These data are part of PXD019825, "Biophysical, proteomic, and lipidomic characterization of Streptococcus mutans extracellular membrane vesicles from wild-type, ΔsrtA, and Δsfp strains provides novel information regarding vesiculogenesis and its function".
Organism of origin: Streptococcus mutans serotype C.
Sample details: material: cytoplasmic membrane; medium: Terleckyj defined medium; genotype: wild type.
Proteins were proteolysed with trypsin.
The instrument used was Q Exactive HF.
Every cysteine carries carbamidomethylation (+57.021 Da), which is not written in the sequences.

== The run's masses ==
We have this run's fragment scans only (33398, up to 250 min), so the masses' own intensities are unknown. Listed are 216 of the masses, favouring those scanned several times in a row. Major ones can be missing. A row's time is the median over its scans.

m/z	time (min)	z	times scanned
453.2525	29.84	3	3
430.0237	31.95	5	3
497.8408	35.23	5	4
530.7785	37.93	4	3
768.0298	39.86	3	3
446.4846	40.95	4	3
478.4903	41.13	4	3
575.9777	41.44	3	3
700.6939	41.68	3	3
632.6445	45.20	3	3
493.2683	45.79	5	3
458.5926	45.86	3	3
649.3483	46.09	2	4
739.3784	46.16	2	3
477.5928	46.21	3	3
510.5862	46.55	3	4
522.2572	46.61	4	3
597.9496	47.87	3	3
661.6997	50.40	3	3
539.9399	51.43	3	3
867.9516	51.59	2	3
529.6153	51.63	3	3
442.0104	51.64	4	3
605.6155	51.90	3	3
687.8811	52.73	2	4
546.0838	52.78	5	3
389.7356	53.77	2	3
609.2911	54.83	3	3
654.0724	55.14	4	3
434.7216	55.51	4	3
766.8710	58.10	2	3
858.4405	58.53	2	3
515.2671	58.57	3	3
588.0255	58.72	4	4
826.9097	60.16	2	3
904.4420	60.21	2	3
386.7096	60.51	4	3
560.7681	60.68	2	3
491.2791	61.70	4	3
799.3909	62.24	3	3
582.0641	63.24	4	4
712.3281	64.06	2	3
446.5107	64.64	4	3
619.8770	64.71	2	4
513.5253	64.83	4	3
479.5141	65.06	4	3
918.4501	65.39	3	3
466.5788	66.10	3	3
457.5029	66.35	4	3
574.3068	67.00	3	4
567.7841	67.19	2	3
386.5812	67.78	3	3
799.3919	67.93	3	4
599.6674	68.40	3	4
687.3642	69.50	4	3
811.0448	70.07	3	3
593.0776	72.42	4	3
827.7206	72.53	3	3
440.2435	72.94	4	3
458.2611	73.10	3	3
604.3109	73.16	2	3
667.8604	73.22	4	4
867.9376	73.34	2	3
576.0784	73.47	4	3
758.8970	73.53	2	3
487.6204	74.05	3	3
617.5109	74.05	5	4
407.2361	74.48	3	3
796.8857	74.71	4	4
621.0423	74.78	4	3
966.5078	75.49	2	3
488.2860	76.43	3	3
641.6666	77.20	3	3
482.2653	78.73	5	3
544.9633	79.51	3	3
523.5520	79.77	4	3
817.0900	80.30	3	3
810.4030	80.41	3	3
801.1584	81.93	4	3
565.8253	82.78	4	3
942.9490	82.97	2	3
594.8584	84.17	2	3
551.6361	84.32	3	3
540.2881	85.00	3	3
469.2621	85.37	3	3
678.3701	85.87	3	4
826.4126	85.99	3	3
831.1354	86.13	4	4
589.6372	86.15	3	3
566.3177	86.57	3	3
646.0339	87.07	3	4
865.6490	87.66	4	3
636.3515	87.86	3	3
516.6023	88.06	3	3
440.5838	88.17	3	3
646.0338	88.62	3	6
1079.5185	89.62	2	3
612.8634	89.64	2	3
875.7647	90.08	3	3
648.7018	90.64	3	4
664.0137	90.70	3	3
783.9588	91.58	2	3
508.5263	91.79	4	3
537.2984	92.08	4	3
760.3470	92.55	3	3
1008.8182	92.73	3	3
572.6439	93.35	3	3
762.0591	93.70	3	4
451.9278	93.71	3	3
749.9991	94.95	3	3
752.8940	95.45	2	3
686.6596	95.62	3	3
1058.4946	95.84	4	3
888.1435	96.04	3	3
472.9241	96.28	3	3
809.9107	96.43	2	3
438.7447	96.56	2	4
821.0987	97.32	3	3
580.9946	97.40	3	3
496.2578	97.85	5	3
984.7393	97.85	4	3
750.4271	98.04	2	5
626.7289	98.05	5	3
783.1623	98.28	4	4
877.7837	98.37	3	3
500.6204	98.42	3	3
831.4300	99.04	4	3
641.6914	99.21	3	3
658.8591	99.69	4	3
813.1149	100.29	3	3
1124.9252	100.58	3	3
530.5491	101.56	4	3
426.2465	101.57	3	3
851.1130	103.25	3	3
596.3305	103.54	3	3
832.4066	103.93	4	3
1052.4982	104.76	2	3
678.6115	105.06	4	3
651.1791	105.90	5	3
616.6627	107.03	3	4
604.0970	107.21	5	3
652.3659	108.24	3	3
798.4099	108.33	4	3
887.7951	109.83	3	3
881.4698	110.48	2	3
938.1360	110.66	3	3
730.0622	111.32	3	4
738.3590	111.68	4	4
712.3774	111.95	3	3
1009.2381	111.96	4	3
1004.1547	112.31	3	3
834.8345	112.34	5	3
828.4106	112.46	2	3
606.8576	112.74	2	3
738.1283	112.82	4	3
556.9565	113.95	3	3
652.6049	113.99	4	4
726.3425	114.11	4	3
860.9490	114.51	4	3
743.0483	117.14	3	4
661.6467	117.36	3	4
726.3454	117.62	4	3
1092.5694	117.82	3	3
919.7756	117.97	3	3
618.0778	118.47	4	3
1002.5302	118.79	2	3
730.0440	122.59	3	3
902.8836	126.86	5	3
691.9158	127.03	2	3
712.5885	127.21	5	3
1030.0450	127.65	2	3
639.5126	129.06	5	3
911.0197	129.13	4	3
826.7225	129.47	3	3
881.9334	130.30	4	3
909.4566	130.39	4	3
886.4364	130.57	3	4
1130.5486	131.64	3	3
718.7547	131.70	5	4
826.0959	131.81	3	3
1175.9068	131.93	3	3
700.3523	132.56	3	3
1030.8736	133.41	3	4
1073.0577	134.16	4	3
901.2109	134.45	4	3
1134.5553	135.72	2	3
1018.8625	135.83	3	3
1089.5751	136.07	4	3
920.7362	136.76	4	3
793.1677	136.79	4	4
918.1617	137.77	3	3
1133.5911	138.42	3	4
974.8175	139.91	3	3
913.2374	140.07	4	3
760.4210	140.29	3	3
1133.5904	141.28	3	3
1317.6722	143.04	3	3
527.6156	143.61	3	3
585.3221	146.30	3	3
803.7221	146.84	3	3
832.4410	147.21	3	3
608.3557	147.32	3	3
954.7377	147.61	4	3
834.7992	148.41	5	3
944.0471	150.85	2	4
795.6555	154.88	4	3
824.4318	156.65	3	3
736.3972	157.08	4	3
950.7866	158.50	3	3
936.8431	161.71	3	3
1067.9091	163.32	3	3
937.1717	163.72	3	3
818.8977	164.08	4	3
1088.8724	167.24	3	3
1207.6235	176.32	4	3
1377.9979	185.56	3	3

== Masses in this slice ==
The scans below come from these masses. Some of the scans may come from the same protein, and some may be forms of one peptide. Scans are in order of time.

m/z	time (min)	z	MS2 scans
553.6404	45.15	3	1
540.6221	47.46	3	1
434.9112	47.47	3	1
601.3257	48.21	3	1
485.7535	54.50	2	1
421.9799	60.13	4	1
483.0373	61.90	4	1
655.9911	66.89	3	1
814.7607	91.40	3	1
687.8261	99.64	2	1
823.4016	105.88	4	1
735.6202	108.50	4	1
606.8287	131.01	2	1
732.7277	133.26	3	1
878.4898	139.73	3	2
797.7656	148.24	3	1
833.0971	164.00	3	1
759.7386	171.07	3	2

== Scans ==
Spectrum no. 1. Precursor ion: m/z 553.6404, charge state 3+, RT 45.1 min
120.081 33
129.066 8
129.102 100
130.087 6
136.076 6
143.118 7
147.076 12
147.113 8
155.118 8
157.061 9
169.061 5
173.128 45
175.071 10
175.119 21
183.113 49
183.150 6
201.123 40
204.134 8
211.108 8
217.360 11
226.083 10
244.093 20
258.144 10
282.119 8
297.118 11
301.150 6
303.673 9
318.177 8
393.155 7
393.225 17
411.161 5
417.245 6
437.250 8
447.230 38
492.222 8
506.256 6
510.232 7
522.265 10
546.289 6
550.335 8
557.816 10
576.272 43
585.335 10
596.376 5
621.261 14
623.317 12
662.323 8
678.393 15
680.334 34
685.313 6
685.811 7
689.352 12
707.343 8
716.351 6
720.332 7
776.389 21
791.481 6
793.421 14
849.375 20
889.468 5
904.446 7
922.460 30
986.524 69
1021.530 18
Annotation: 175.119 is y1, 447.230 is y4, 576.272 is y5, 689.352 is y6, 776.389 is y7, 889.468 is y8, 986.524 is y9, 557.816 is y10++, 175.071 is b2, 157.061 is b2-H2O, 244.093 is b3-H2O, 147.076 is a2, 258.144 is internal-SIG
Shortlist:
- SSSIGIKPISIEGSQR - 0.99
Source protein: Isocitrate dehydrogenase [NADP] (icd, Q59940)
Probably co-isolated: EVEGSHVEIGTEFAR [z=3] - 393.225 is y3, 522.265 is y4, 623.317 is y5, 680.334 is y6, 793.421 is y7, 922.460 is y8, 1021.530 is y9

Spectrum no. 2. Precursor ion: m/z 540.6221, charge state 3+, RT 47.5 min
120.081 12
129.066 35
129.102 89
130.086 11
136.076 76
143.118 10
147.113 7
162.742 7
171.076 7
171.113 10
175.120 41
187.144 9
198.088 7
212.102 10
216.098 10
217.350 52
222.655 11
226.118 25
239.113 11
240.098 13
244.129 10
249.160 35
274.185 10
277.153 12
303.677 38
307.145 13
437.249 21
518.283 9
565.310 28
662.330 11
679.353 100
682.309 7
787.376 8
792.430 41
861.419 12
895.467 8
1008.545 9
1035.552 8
Annotation: 175.120 is y1, 274.185 is y2, 437.249 is y3, 565.310 is y4, 679.353 is y5, 792.430 is y6, 1035.552 is y8, 518.283 is y8++, 662.330 is y5-NH3, 239.113 is b2-H2O, 240.098 is b2-NH3, 682.309 is b6-H2O, 198.088 is internal-NT-H2O, 216.098 is internal-NT, 244.129 is internal-DK, 136.076 is Y immonium
Shortlist:
- QQNTLDKINQYVR - 0.99
Source protein: ABC transporter ATP-binding protein (IGS65_003645, A0AAX1K576)

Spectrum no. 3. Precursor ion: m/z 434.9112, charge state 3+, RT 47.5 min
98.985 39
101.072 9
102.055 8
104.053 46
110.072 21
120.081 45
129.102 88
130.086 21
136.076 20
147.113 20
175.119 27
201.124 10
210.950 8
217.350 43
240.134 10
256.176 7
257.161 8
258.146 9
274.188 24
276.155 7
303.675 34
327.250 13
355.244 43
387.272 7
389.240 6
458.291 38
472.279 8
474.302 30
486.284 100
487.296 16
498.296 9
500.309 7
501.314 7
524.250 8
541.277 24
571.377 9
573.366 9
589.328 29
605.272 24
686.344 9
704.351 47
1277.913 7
Annotation: 175.119 is y1, 274.188 is y2, 387.272 is y3, 474.302 is y4, 589.328 is y5, 704.351 is y6, 256.176 is b2, 355.244 is b3, 486.284 is b4, 257.161 is y2-NH3, 686.344 is y6-H2O, 120.081 is b2-NH3++, 327.250 is a3, 458.291 is a4, 201.124 is internal-SI, 104.053 is M immonium
Shortlist:
- RVVMIDDSIVR - 0.99
Source protein: Amidophosphoribosyltransferase (purF, A0AAX1K2K2)

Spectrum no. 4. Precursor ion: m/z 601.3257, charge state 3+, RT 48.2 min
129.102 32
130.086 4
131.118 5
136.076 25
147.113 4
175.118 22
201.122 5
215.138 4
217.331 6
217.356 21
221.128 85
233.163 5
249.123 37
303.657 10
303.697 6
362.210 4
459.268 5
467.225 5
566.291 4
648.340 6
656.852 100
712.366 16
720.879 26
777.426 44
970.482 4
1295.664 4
Annotation: 175.118 is y1, 459.268 is y4, 656.852 is y11++, 720.879 is y12++, 777.426 is y13++, 249.123 is b2, 362.210 is b3, 1295.664 is y11-NH3, 648.340 is y11-NH3++, 712.366 is y12-NH3++, 221.128 is a2
Shortlist:
- TFIQPTQELREQGVR - 0.90
Source protein: Amidophosphoribosyltransferase (purF, A0AAX1K2K2)

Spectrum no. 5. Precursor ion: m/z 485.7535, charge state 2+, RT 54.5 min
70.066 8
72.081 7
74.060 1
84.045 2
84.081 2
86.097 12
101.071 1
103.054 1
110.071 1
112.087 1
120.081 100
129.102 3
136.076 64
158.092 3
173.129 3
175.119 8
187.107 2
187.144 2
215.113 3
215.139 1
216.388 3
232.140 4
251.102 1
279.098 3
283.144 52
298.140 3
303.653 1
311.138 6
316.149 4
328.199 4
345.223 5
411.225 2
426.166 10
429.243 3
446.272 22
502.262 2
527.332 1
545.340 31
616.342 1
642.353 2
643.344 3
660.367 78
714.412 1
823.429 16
Annotation: 175.119 is y1, 232.140 is y2, 345.223 is y3, 446.272 is y4, 545.340 is y5, 660.367 is y6, 823.429 is y7, 311.138 is b2, 426.166 is b3, 158.092 is y1-NH3, 215.113 is y2-NH3, 328.199 is y3-NH3, 429.243 is y4-NH3, 527.332 is y5-H2O, 642.353 is y6-H2O, 643.344 is y6-NH3, 283.144 is a2, 187.144 is internal-TL-CO, 215.139 is internal-TL, 251.102 is internal-YD-CO, 279.098 is internal-YD, 298.140 is internal-DVT-H2O, 316.149 is internal-DVT, 72.081 is V immonium, 74.060 is T immonium, 86.097 is L/I immonium, 112.087 is R-NH3 immonium, 120.081 is F immonium, 136.076 is Y immonium
Shortlist:
- FYDVTLGR - 0.99
Source protein: ABC transporter ATP-binding protein (IGS65_003645, A0AAX1K576)

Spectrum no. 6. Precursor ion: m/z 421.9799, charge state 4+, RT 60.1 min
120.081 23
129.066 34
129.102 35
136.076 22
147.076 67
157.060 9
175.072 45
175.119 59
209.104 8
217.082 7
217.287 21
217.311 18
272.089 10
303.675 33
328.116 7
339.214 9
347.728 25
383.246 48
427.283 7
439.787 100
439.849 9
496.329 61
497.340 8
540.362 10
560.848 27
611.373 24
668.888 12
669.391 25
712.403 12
Annotation: 175.119 is y1, 347.728 is y5++, 383.246 is y6++, 439.787 is y7++, 496.329 is y8++, 560.848 is y9++, 611.373 is y10++, 668.888 is y11++, 712.403 is y12++, 175.072 is b2, 540.362 is y4-NH3, 339.214 is y5-NH3++, 157.060 is b2-H2O, 147.076 is a2, 209.104 is internal-AH, 217.082 is internal-DT
Shortlist:
- SSSSDTEILAHLIRR - 0.99
Source protein: Amidophosphoribosyltransferase (purF, A0AAX1K2K2)

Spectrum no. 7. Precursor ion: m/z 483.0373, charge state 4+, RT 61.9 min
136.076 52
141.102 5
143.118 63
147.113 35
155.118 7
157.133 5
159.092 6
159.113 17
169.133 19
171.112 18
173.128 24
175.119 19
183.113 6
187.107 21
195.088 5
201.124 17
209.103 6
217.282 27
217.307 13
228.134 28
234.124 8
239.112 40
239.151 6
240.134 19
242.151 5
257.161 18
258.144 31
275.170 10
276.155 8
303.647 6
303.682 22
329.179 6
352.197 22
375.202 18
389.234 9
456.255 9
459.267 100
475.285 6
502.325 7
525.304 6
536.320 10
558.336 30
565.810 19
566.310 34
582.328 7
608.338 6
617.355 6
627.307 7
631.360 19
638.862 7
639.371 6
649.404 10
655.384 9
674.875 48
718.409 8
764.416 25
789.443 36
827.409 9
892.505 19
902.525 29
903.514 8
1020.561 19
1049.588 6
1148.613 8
Annotation: 175.119 is y1, 459.267 is y5, 558.336 is y6, 655.384 is y7, 239.112 is b2, 352.197 is b3, 536.320 is b5, 649.404 is b6, 228.134 is internal-GGI
Shortlist:
- THLLAIKGPLETPVGGGIR - 0.90
Source protein: Isocitrate dehydrogenase [NADP] (icd, Q59940)
Probably co-isolated: AVINFLADKTNLK [z=3] - 147.113 is y1, 171.112 is b2, 475.285 is y4, 718.409 is y6, 789.443 is y7, 902.525 is y8

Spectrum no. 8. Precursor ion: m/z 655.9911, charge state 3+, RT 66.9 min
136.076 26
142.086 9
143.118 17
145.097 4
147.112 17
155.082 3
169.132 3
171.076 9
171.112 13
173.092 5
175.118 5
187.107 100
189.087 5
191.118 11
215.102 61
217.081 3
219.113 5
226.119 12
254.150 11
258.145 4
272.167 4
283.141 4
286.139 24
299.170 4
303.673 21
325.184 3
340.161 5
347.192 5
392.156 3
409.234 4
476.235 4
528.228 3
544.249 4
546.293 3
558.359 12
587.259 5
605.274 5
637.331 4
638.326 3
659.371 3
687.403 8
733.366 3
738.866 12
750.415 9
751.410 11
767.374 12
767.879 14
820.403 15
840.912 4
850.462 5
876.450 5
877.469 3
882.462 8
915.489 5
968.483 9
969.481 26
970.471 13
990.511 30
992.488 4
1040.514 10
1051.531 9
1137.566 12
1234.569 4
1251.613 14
Annotation: 147.112 is y1, 347.192 is y3, 476.235 is y4, 605.274 is y5, 733.366 is y6, 820.403 is y7, 990.511 is y9, 1137.566 is y10, 1251.613 is y11, 738.866 is y13++, 767.374 is y14++, 840.912 is y15++, 215.102 is b2, 286.139 is b3, 587.259 is y5-H2O, 915.489 is y8-H2O, 187.107 is a2, 258.145 is a3, 143.118 is internal-VA-CO, 155.082 is internal-GP, 171.112 is internal-VA, 191.118 is internal-AF-CO, 219.113 is internal-AF, 226.119 is internal-PQ, 283.141 is internal-GPQ, 340.161 is internal-PQN, 544.249 is internal-PQNFG, 767.879 is y14++ M+1
Shortlist:
- DVAFGPQNFGISKEEAEK - 0.99
Source protein: Energy-coupling factor transporter ATP-binding protein EcfA2 (ecfA2, Q8DRS0)

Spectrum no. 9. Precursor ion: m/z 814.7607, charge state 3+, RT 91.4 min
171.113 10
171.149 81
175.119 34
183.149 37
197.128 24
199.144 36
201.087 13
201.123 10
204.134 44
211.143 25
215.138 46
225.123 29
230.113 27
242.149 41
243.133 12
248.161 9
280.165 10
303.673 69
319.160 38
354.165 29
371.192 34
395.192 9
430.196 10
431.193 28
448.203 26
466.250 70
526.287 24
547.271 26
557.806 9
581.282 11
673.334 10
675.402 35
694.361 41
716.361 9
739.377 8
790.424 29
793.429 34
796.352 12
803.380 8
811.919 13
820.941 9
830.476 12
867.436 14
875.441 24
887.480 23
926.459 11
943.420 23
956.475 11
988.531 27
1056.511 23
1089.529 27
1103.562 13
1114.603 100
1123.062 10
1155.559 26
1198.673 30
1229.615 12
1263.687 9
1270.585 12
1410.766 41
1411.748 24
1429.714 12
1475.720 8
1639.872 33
Annotation: 248.161 is y2, 675.402 is y6, 790.424 is y7, 1114.603 is y10, 557.806 is y10++, 1229.615 is y11, 1639.872 is y15, 242.149 is b2, 371.192 is b3, 803.380 is b7, 1411.748 is y13-H2O, 811.919 is y15-NH3++, 225.123 is b2-NH3, 354.165 is b3-NH3, 1089.529 is b20-NH3++, 431.193 is internal-EVMA, 526.287 is internal-PISID
Shortlist:
- IQEVMAMPISIDPNIN[+0.9840]GIKETK - 0.90
Source protein: ABC transporter ATP-binding protein (IGS65_003645, A0AAX1K576)

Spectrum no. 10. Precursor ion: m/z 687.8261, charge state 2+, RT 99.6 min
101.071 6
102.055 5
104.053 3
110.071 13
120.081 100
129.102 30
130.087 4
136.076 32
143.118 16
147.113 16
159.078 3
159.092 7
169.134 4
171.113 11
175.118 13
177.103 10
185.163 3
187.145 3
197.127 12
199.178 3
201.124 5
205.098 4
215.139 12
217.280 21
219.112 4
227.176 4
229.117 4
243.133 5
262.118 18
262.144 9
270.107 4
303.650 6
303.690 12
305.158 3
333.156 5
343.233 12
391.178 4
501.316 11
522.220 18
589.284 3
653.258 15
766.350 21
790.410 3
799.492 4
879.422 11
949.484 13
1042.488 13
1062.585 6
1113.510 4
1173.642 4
Annotation: 147.113 is y1, 262.144 is y2, 391.178 is y3, 522.220 is y4, 653.258 is y5, 766.350 is y6, 879.422 is y7, 1042.488 is y8, 262.118 is b3, 333.156 is b4, 1113.510 is b10, 129.102 is y1-H2O, 130.087 is y1-NH3, 305.158 is a4, 177.103 is internal-GF-CO, 199.178 is internal-LL-CO, 205.098 is internal-GF, 219.112 is internal-FA, 227.176 is internal-LL, 102.055 is E immonium, 104.053 is M immonium, 120.081 is F immonium, 136.076 is Y immonium
Shortlist:
- GGFAYLLMMEDK - 0.99
Source protein: Amidophosphoribosyltransferase (purF, A0AAX1K2K2)

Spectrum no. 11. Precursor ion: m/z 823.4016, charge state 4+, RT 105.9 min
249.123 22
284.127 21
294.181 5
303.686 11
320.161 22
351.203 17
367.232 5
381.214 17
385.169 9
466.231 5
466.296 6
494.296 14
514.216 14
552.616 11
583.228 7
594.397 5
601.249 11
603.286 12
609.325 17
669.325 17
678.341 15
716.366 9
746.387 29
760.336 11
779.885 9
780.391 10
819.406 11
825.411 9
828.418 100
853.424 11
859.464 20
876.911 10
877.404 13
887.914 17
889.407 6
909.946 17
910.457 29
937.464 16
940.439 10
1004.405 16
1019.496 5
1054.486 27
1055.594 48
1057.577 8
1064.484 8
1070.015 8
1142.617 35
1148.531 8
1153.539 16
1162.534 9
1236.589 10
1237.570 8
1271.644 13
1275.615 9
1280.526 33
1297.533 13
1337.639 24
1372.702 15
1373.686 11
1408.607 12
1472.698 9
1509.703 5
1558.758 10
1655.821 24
Annotation: 294.181 is y2, 381.214 is y3, 494.296 is y4, 609.325 is y5, 746.387 is y6, 859.464 is y7, 1055.594 is y9, 1142.617 is y10, 1271.644 is y11, 1372.702 is y12, 1558.758 is y14, 779.885 is y14++, 1655.821 is y15, 828.418 is y15++, 552.616 is y15+++, 909.946 is y16++, 1509.703 is y26++, 678.341 is b6, 825.411 is b7, 940.439 is b8, 1054.486 is b9, 1153.539 is b10, 1472.698 is b13, 819.406 is y15-H2O++, 1236.589 is b11-H2O, 1237.570 is b11-NH3, 249.123 is internal-TF, 320.161 is internal-TFA, 385.169 is internal-PGET, 514.216 is internal-PGETE, 601.249 is internal-PGETES, 780.391 is y14++ M+1
Shortlist:
- SKGYLEFDNVTFAYPGETESPVLHDISFK - 0.99
Source protein: ABC transporter ATP-binding protein (IGS65_003645, A0AAX1K576)

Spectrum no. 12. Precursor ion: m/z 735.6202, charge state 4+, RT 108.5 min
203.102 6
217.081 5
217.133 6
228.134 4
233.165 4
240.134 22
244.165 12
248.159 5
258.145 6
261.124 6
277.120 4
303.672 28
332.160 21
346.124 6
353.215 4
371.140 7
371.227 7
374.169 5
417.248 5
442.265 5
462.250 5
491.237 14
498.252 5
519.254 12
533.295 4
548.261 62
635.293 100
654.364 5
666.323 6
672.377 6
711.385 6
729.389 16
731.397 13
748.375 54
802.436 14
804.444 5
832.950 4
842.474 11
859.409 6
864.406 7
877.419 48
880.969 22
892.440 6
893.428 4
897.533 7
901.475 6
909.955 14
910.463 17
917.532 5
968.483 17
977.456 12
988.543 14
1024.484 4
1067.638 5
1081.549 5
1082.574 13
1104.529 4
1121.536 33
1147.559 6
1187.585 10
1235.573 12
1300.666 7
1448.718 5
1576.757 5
Annotation: 491.237 is y4, 548.261 is y5, 635.293 is y6, 748.375 is y7, 877.419 is y8, 1024.484 is y9, 1121.536 is y10, 1235.573 is y11, 498.252 is y13+++, 258.145 is b2, 371.227 is b3, 442.265 is b4, 672.377 is b6, 729.389 is b7, 842.474 is b8, 1187.585 is b11, 1300.666 is b12, 909.955 is b16++, 859.409 is y8-H2O, 1104.529 is y10-NH3, 240.134 is b2-H2O, 353.215 is b3-H2O, 654.364 is b6-H2O, 711.385 is b7-H2O, 217.081 is internal-SE, 346.124 is internal-SEE, 374.169 is internal-PFE, 519.254 is internal-FEKN, 910.463 is b16++ M+1
Shortlist:
- EKLAMVGISEELFEKNPFELSGGQMR - 0.99
Source protein: Energy-coupling factor transporter ATP-binding protein EcfA2 (ecfA2, Q8DRS0)

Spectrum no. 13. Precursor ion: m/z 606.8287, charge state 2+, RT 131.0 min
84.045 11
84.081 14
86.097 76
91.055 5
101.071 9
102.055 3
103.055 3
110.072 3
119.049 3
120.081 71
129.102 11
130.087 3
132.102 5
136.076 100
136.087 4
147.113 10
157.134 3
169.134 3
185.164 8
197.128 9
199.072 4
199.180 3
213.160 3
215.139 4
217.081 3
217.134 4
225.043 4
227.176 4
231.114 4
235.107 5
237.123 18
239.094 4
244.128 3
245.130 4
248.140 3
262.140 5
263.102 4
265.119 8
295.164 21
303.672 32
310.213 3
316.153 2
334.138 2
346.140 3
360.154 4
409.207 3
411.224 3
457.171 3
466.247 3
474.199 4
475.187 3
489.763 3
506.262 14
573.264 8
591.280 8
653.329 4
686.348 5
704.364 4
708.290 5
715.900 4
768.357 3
Annotation: 132.102 is y1, 295.164 is y2, 591.280 is b5, 704.364 is b6, 346.140 is b3-NH3, 474.199 is b4-H2O, 475.187 is b4-NH3, 573.264 is b5-H2O, 686.348 is b6-H2O, 101.071 is a1, 248.140 is a2, 185.164 is internal-VL-CO, 197.128 is internal-LT-H2O, 199.072 is internal-SE-H2O, 199.180 is internal-LL-CO, 213.160 is internal-VL, 215.139 is internal-LT, 217.081 is internal-SE, 227.176 is internal-LL, 235.107 is internal-FS, 237.123 is internal-TY-CO, 265.119 is internal-TY, 316.153 is internal-SEV, 84.045 is E-H2O immonium, 86.097 is L/I immonium, 102.055 is E immonium, 120.081 is F immonium, 136.076 is Y immonium
Shortlist:
- QFSEVLLTYL - 0.90
Source protein: Isocitrate dehydrogenase [NADP] (icd, Q59940)

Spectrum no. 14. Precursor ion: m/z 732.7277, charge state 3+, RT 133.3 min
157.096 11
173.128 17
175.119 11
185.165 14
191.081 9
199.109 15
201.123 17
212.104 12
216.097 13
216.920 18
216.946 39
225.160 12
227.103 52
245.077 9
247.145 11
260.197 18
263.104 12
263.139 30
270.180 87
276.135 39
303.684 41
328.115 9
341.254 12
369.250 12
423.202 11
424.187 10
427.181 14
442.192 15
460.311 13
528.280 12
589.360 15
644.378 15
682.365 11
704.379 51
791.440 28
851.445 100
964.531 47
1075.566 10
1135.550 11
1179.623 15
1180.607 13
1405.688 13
Annotation: 260.197 is y2, 460.311 is y4, 589.360 is y5, 704.379 is y6, 851.445 is y7, 964.531 is y8, 1179.623 is y10, 157.096 is b2, 270.180 is b3, 369.250 is b4, 644.378 is b6, 791.440 is b7, 341.254 is y3-H2O, 1075.566 is y9-NH3, 173.128 is internal-TV-CO, 199.109 is internal-PE-CO, 201.123 is internal-TV, 216.097 is internal-SQ, 227.103 is internal-PE, 245.077 is internal-DE, 247.145 is internal-VF, 263.104 is internal-FD, 276.135 is internal-FQ, 423.202 is internal-FQF, 442.192 is internal-PESQ
Shortlist:
- VGLVFQFPESQLFDETVLK - 0.99
Source protein: Energy-coupling factor transporter ATP-binding protein EcfA2 (ecfA2, Q8DRS0)

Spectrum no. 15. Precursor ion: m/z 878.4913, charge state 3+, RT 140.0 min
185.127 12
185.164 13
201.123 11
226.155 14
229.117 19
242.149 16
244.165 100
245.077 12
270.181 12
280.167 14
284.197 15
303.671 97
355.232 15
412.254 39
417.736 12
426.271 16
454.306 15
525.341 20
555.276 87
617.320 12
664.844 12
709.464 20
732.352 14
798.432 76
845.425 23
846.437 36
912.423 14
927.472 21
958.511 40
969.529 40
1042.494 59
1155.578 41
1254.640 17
Annotation: 244.165 is y2, 798.432 is y8, 927.472 is y9, 1042.494 is y10, 1155.578 is y11, 1254.640 is y12, 284.197 is b3, 355.232 is b4, 412.254 is b5, 525.341 is b6, 709.464 is b8, 969.529 is b10, 226.155 is y2-H2O, 185.127 is internal-AI, 201.123 is internal-SI, 229.117 is internal-LD, 242.149 is internal-IAG, 245.077 is internal-DE, 555.276 is internal-PTAGLD
Shortlist:
- VAIAGILAMEPSILVLDEPTAGLDPK - 0.90
Source protein: Energy-coupling factor transporter ATP-binding protein EcfA2 (ecfA2, Q8DRS0)

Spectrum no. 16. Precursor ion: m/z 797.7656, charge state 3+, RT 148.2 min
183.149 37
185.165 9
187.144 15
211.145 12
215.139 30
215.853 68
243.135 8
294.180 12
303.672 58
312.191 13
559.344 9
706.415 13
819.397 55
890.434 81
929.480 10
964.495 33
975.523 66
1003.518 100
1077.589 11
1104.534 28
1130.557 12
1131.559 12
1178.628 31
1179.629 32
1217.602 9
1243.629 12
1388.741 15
Annotation: 559.344 is y5, 706.415 is y6, 964.495 is y8, 1077.589 is y9, 1178.628 is y10, 819.397 is b7, 890.434 is b8, 1003.518 is b9, 975.523 is a9, 183.149 is internal-LP-CO, 187.144 is internal-IT-CO, 211.145 is internal-LP, 215.139 is internal-IT, 243.135 is internal-LE, 294.180 is internal-PIT-H2O, 312.191 is internal-PIT, 1179.629 is y10 M+1
Shortlist:
- ERGITFDALPITLEEFVEAIK - 0.90
Source protein: Energy-coupling factor transporter ATP-binding protein EcfA2 (ecfA2, Q8DRS0)

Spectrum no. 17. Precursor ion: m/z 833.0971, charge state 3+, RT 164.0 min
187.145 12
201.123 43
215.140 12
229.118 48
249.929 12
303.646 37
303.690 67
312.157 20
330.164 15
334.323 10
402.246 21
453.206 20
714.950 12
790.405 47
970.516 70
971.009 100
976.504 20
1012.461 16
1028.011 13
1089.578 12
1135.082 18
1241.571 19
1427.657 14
Annotation: 402.246 is y3, 790.405 is y7, 976.504 is y9, 1089.578 is y10, 970.516 is y18++, 1028.011 is y19++, 1135.082 is y21++, 229.118 is b2, 330.164 is b3, 312.157 is b3-H2O, 201.123 is a2, 187.145 is internal-TI-CO, 215.140 is internal-TI, 971.009 is y18++ M+1
Shortlist:
- VETIDPLFTAIADLSVSVSDLNR, carrying a sodium ion in place of a proton (+21.982 Da) at an undetermined site - 0.40
Source protein: Uncharacterized protein (Q9ZA55), if the peptide is right

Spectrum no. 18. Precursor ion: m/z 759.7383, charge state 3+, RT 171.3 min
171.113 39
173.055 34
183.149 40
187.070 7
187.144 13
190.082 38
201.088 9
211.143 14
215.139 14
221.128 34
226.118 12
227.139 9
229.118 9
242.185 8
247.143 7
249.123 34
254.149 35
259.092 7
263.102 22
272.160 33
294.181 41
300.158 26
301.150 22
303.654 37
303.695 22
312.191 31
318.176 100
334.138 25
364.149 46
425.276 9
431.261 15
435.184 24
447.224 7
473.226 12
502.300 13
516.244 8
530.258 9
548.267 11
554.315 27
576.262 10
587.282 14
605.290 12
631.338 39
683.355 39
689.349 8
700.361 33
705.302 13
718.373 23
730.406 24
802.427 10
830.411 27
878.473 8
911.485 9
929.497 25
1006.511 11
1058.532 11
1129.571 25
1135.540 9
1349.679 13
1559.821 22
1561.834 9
Annotation: 190.082 is y2, 318.176 is y3, 431.261 is y4, 502.300 is y5, 631.338 is y6, 730.406 is y7, 1006.511 is y9, 1135.540 is y10, 1349.679 is y12, 1559.821 is y14, 171.113 is b2, 272.160 is b3, 605.290 is b6, 718.373 is b7, 173.055 is y2-NH3, 301.150 is y3-NH3, 254.149 is b3-H2O, 516.244 is b5-H2O, 587.282 is b6-H2O, 700.361 is b7-H2O, 183.149 is internal-LP-CO, 187.070 is internal-DA, 187.144 is internal-IT-CO, 201.088 is internal-EA, 211.143 is internal-LP, 215.139 is internal-IT, 221.128 is internal-TF-CO, 229.118 is internal-VE, 242.185 is internal-IK, 247.143 is internal-FV, 249.123 is internal-TF, 259.092 is internal-EE, 263.102 is internal-FD, 294.181 is internal-PIT-H2O, 312.191 is internal-PIT, 334.138 is internal-FDA, 364.149 is internal-TFD, 425.276 is internal-LPIT, 435.184 is internal-TFDA, 447.224 is internal-FDAL, 554.315 is internal-PITLE, 683.355 is internal-PITLEE
Shortlist:
- GITFDALPITLEEFVEAIKNG - 0.99
Source protein: Energy-coupling factor transporter ATP-binding protein EcfA2 (ecfA2, Q8DRS0)

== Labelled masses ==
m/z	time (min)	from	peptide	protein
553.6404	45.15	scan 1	SSSIGIKPISIEGSQR	icd
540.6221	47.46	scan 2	QQNTLDKINQYVR	ABC transporter ATP-binding protein (A0AAX1K576)
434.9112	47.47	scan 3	RVVMIDDSIVR	purF
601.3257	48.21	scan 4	TFIQPTQELREQGVR	purF
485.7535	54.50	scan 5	FYDVTLGR	ABC transporter ATP-binding protein (A0AAX1K576)
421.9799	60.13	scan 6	SSSSDTEILAHLIRR	purF
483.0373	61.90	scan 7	THLLAIKGPLETPVGGGIR	icd
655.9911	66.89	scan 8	DVAFGPQNFGISKEEAEK	ecfA2
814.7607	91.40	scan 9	IQEVMAMPISIDPNIN[+0.9840]GIKETK	ABC transporter ATP-binding protein (A0AAX1K576)
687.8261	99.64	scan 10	GGFAYLLMMEDK	purF
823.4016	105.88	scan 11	SKGYLEFDNVTFAYPGETESPVLHDISFK	ABC transporter ATP-binding protein (A0AAX1K576)
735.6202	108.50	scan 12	EKLAMVGISEELFEKNPFELSGGQMR	ecfA2
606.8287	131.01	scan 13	QFSEVLLTYL	icd
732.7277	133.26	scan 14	VGLVFQFPESQLFDETVLK	ecfA2
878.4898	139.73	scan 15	VAIAGILAMEPSILVLDEPTAGLDPK	ecfA2
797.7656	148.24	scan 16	ERGITFDALPITLEEFVEAIK	ecfA2
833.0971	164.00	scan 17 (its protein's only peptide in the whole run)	VETIDPLFTAIADLSVSVSDLNR and a sodium ion in place of a proton (+21.982 Da), position not fixed by the fragments (only a guess)	Uncharacterized protein (Q9ZA55), if the peptide is right (rests on one peptide)
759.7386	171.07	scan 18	GITFDALPITLEEFVEAIKNG	ecfA2

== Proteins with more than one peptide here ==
- Scans 1, 7 and 13: 3 peptides of Isocitrate dehydrogenase [NADP] (icd, Q59940). These scans cover residues 83-101, 182-197 and 384-393 of its 393 residues.
- Scans 2, 5, 9 and 11: 4 peptides of ABC transporter ATP-binding protein (IGS65_003645, A0AAX1K576). These scans cover residues 184-196, 306-356 and 383-390 of its 578 residues.
- Scans 3, 4, 6 and 10: 4 peptides of Amidophosphoribosyltransferase (purF, A0AAX1K2K2). These scans cover residues 134-148, 167-178, 324-338 and 352-362 of its 479 residues.
- Scans 8, 12, 14, 15, 16 and 18: 6 peptides of Energy-coupling factor transporter ATP-binding protein EcfA2 (ecfA2, Q8DRS0). These scans cover residues 87-123, 127-152, 154-179 and 258-280 of its 280 residues.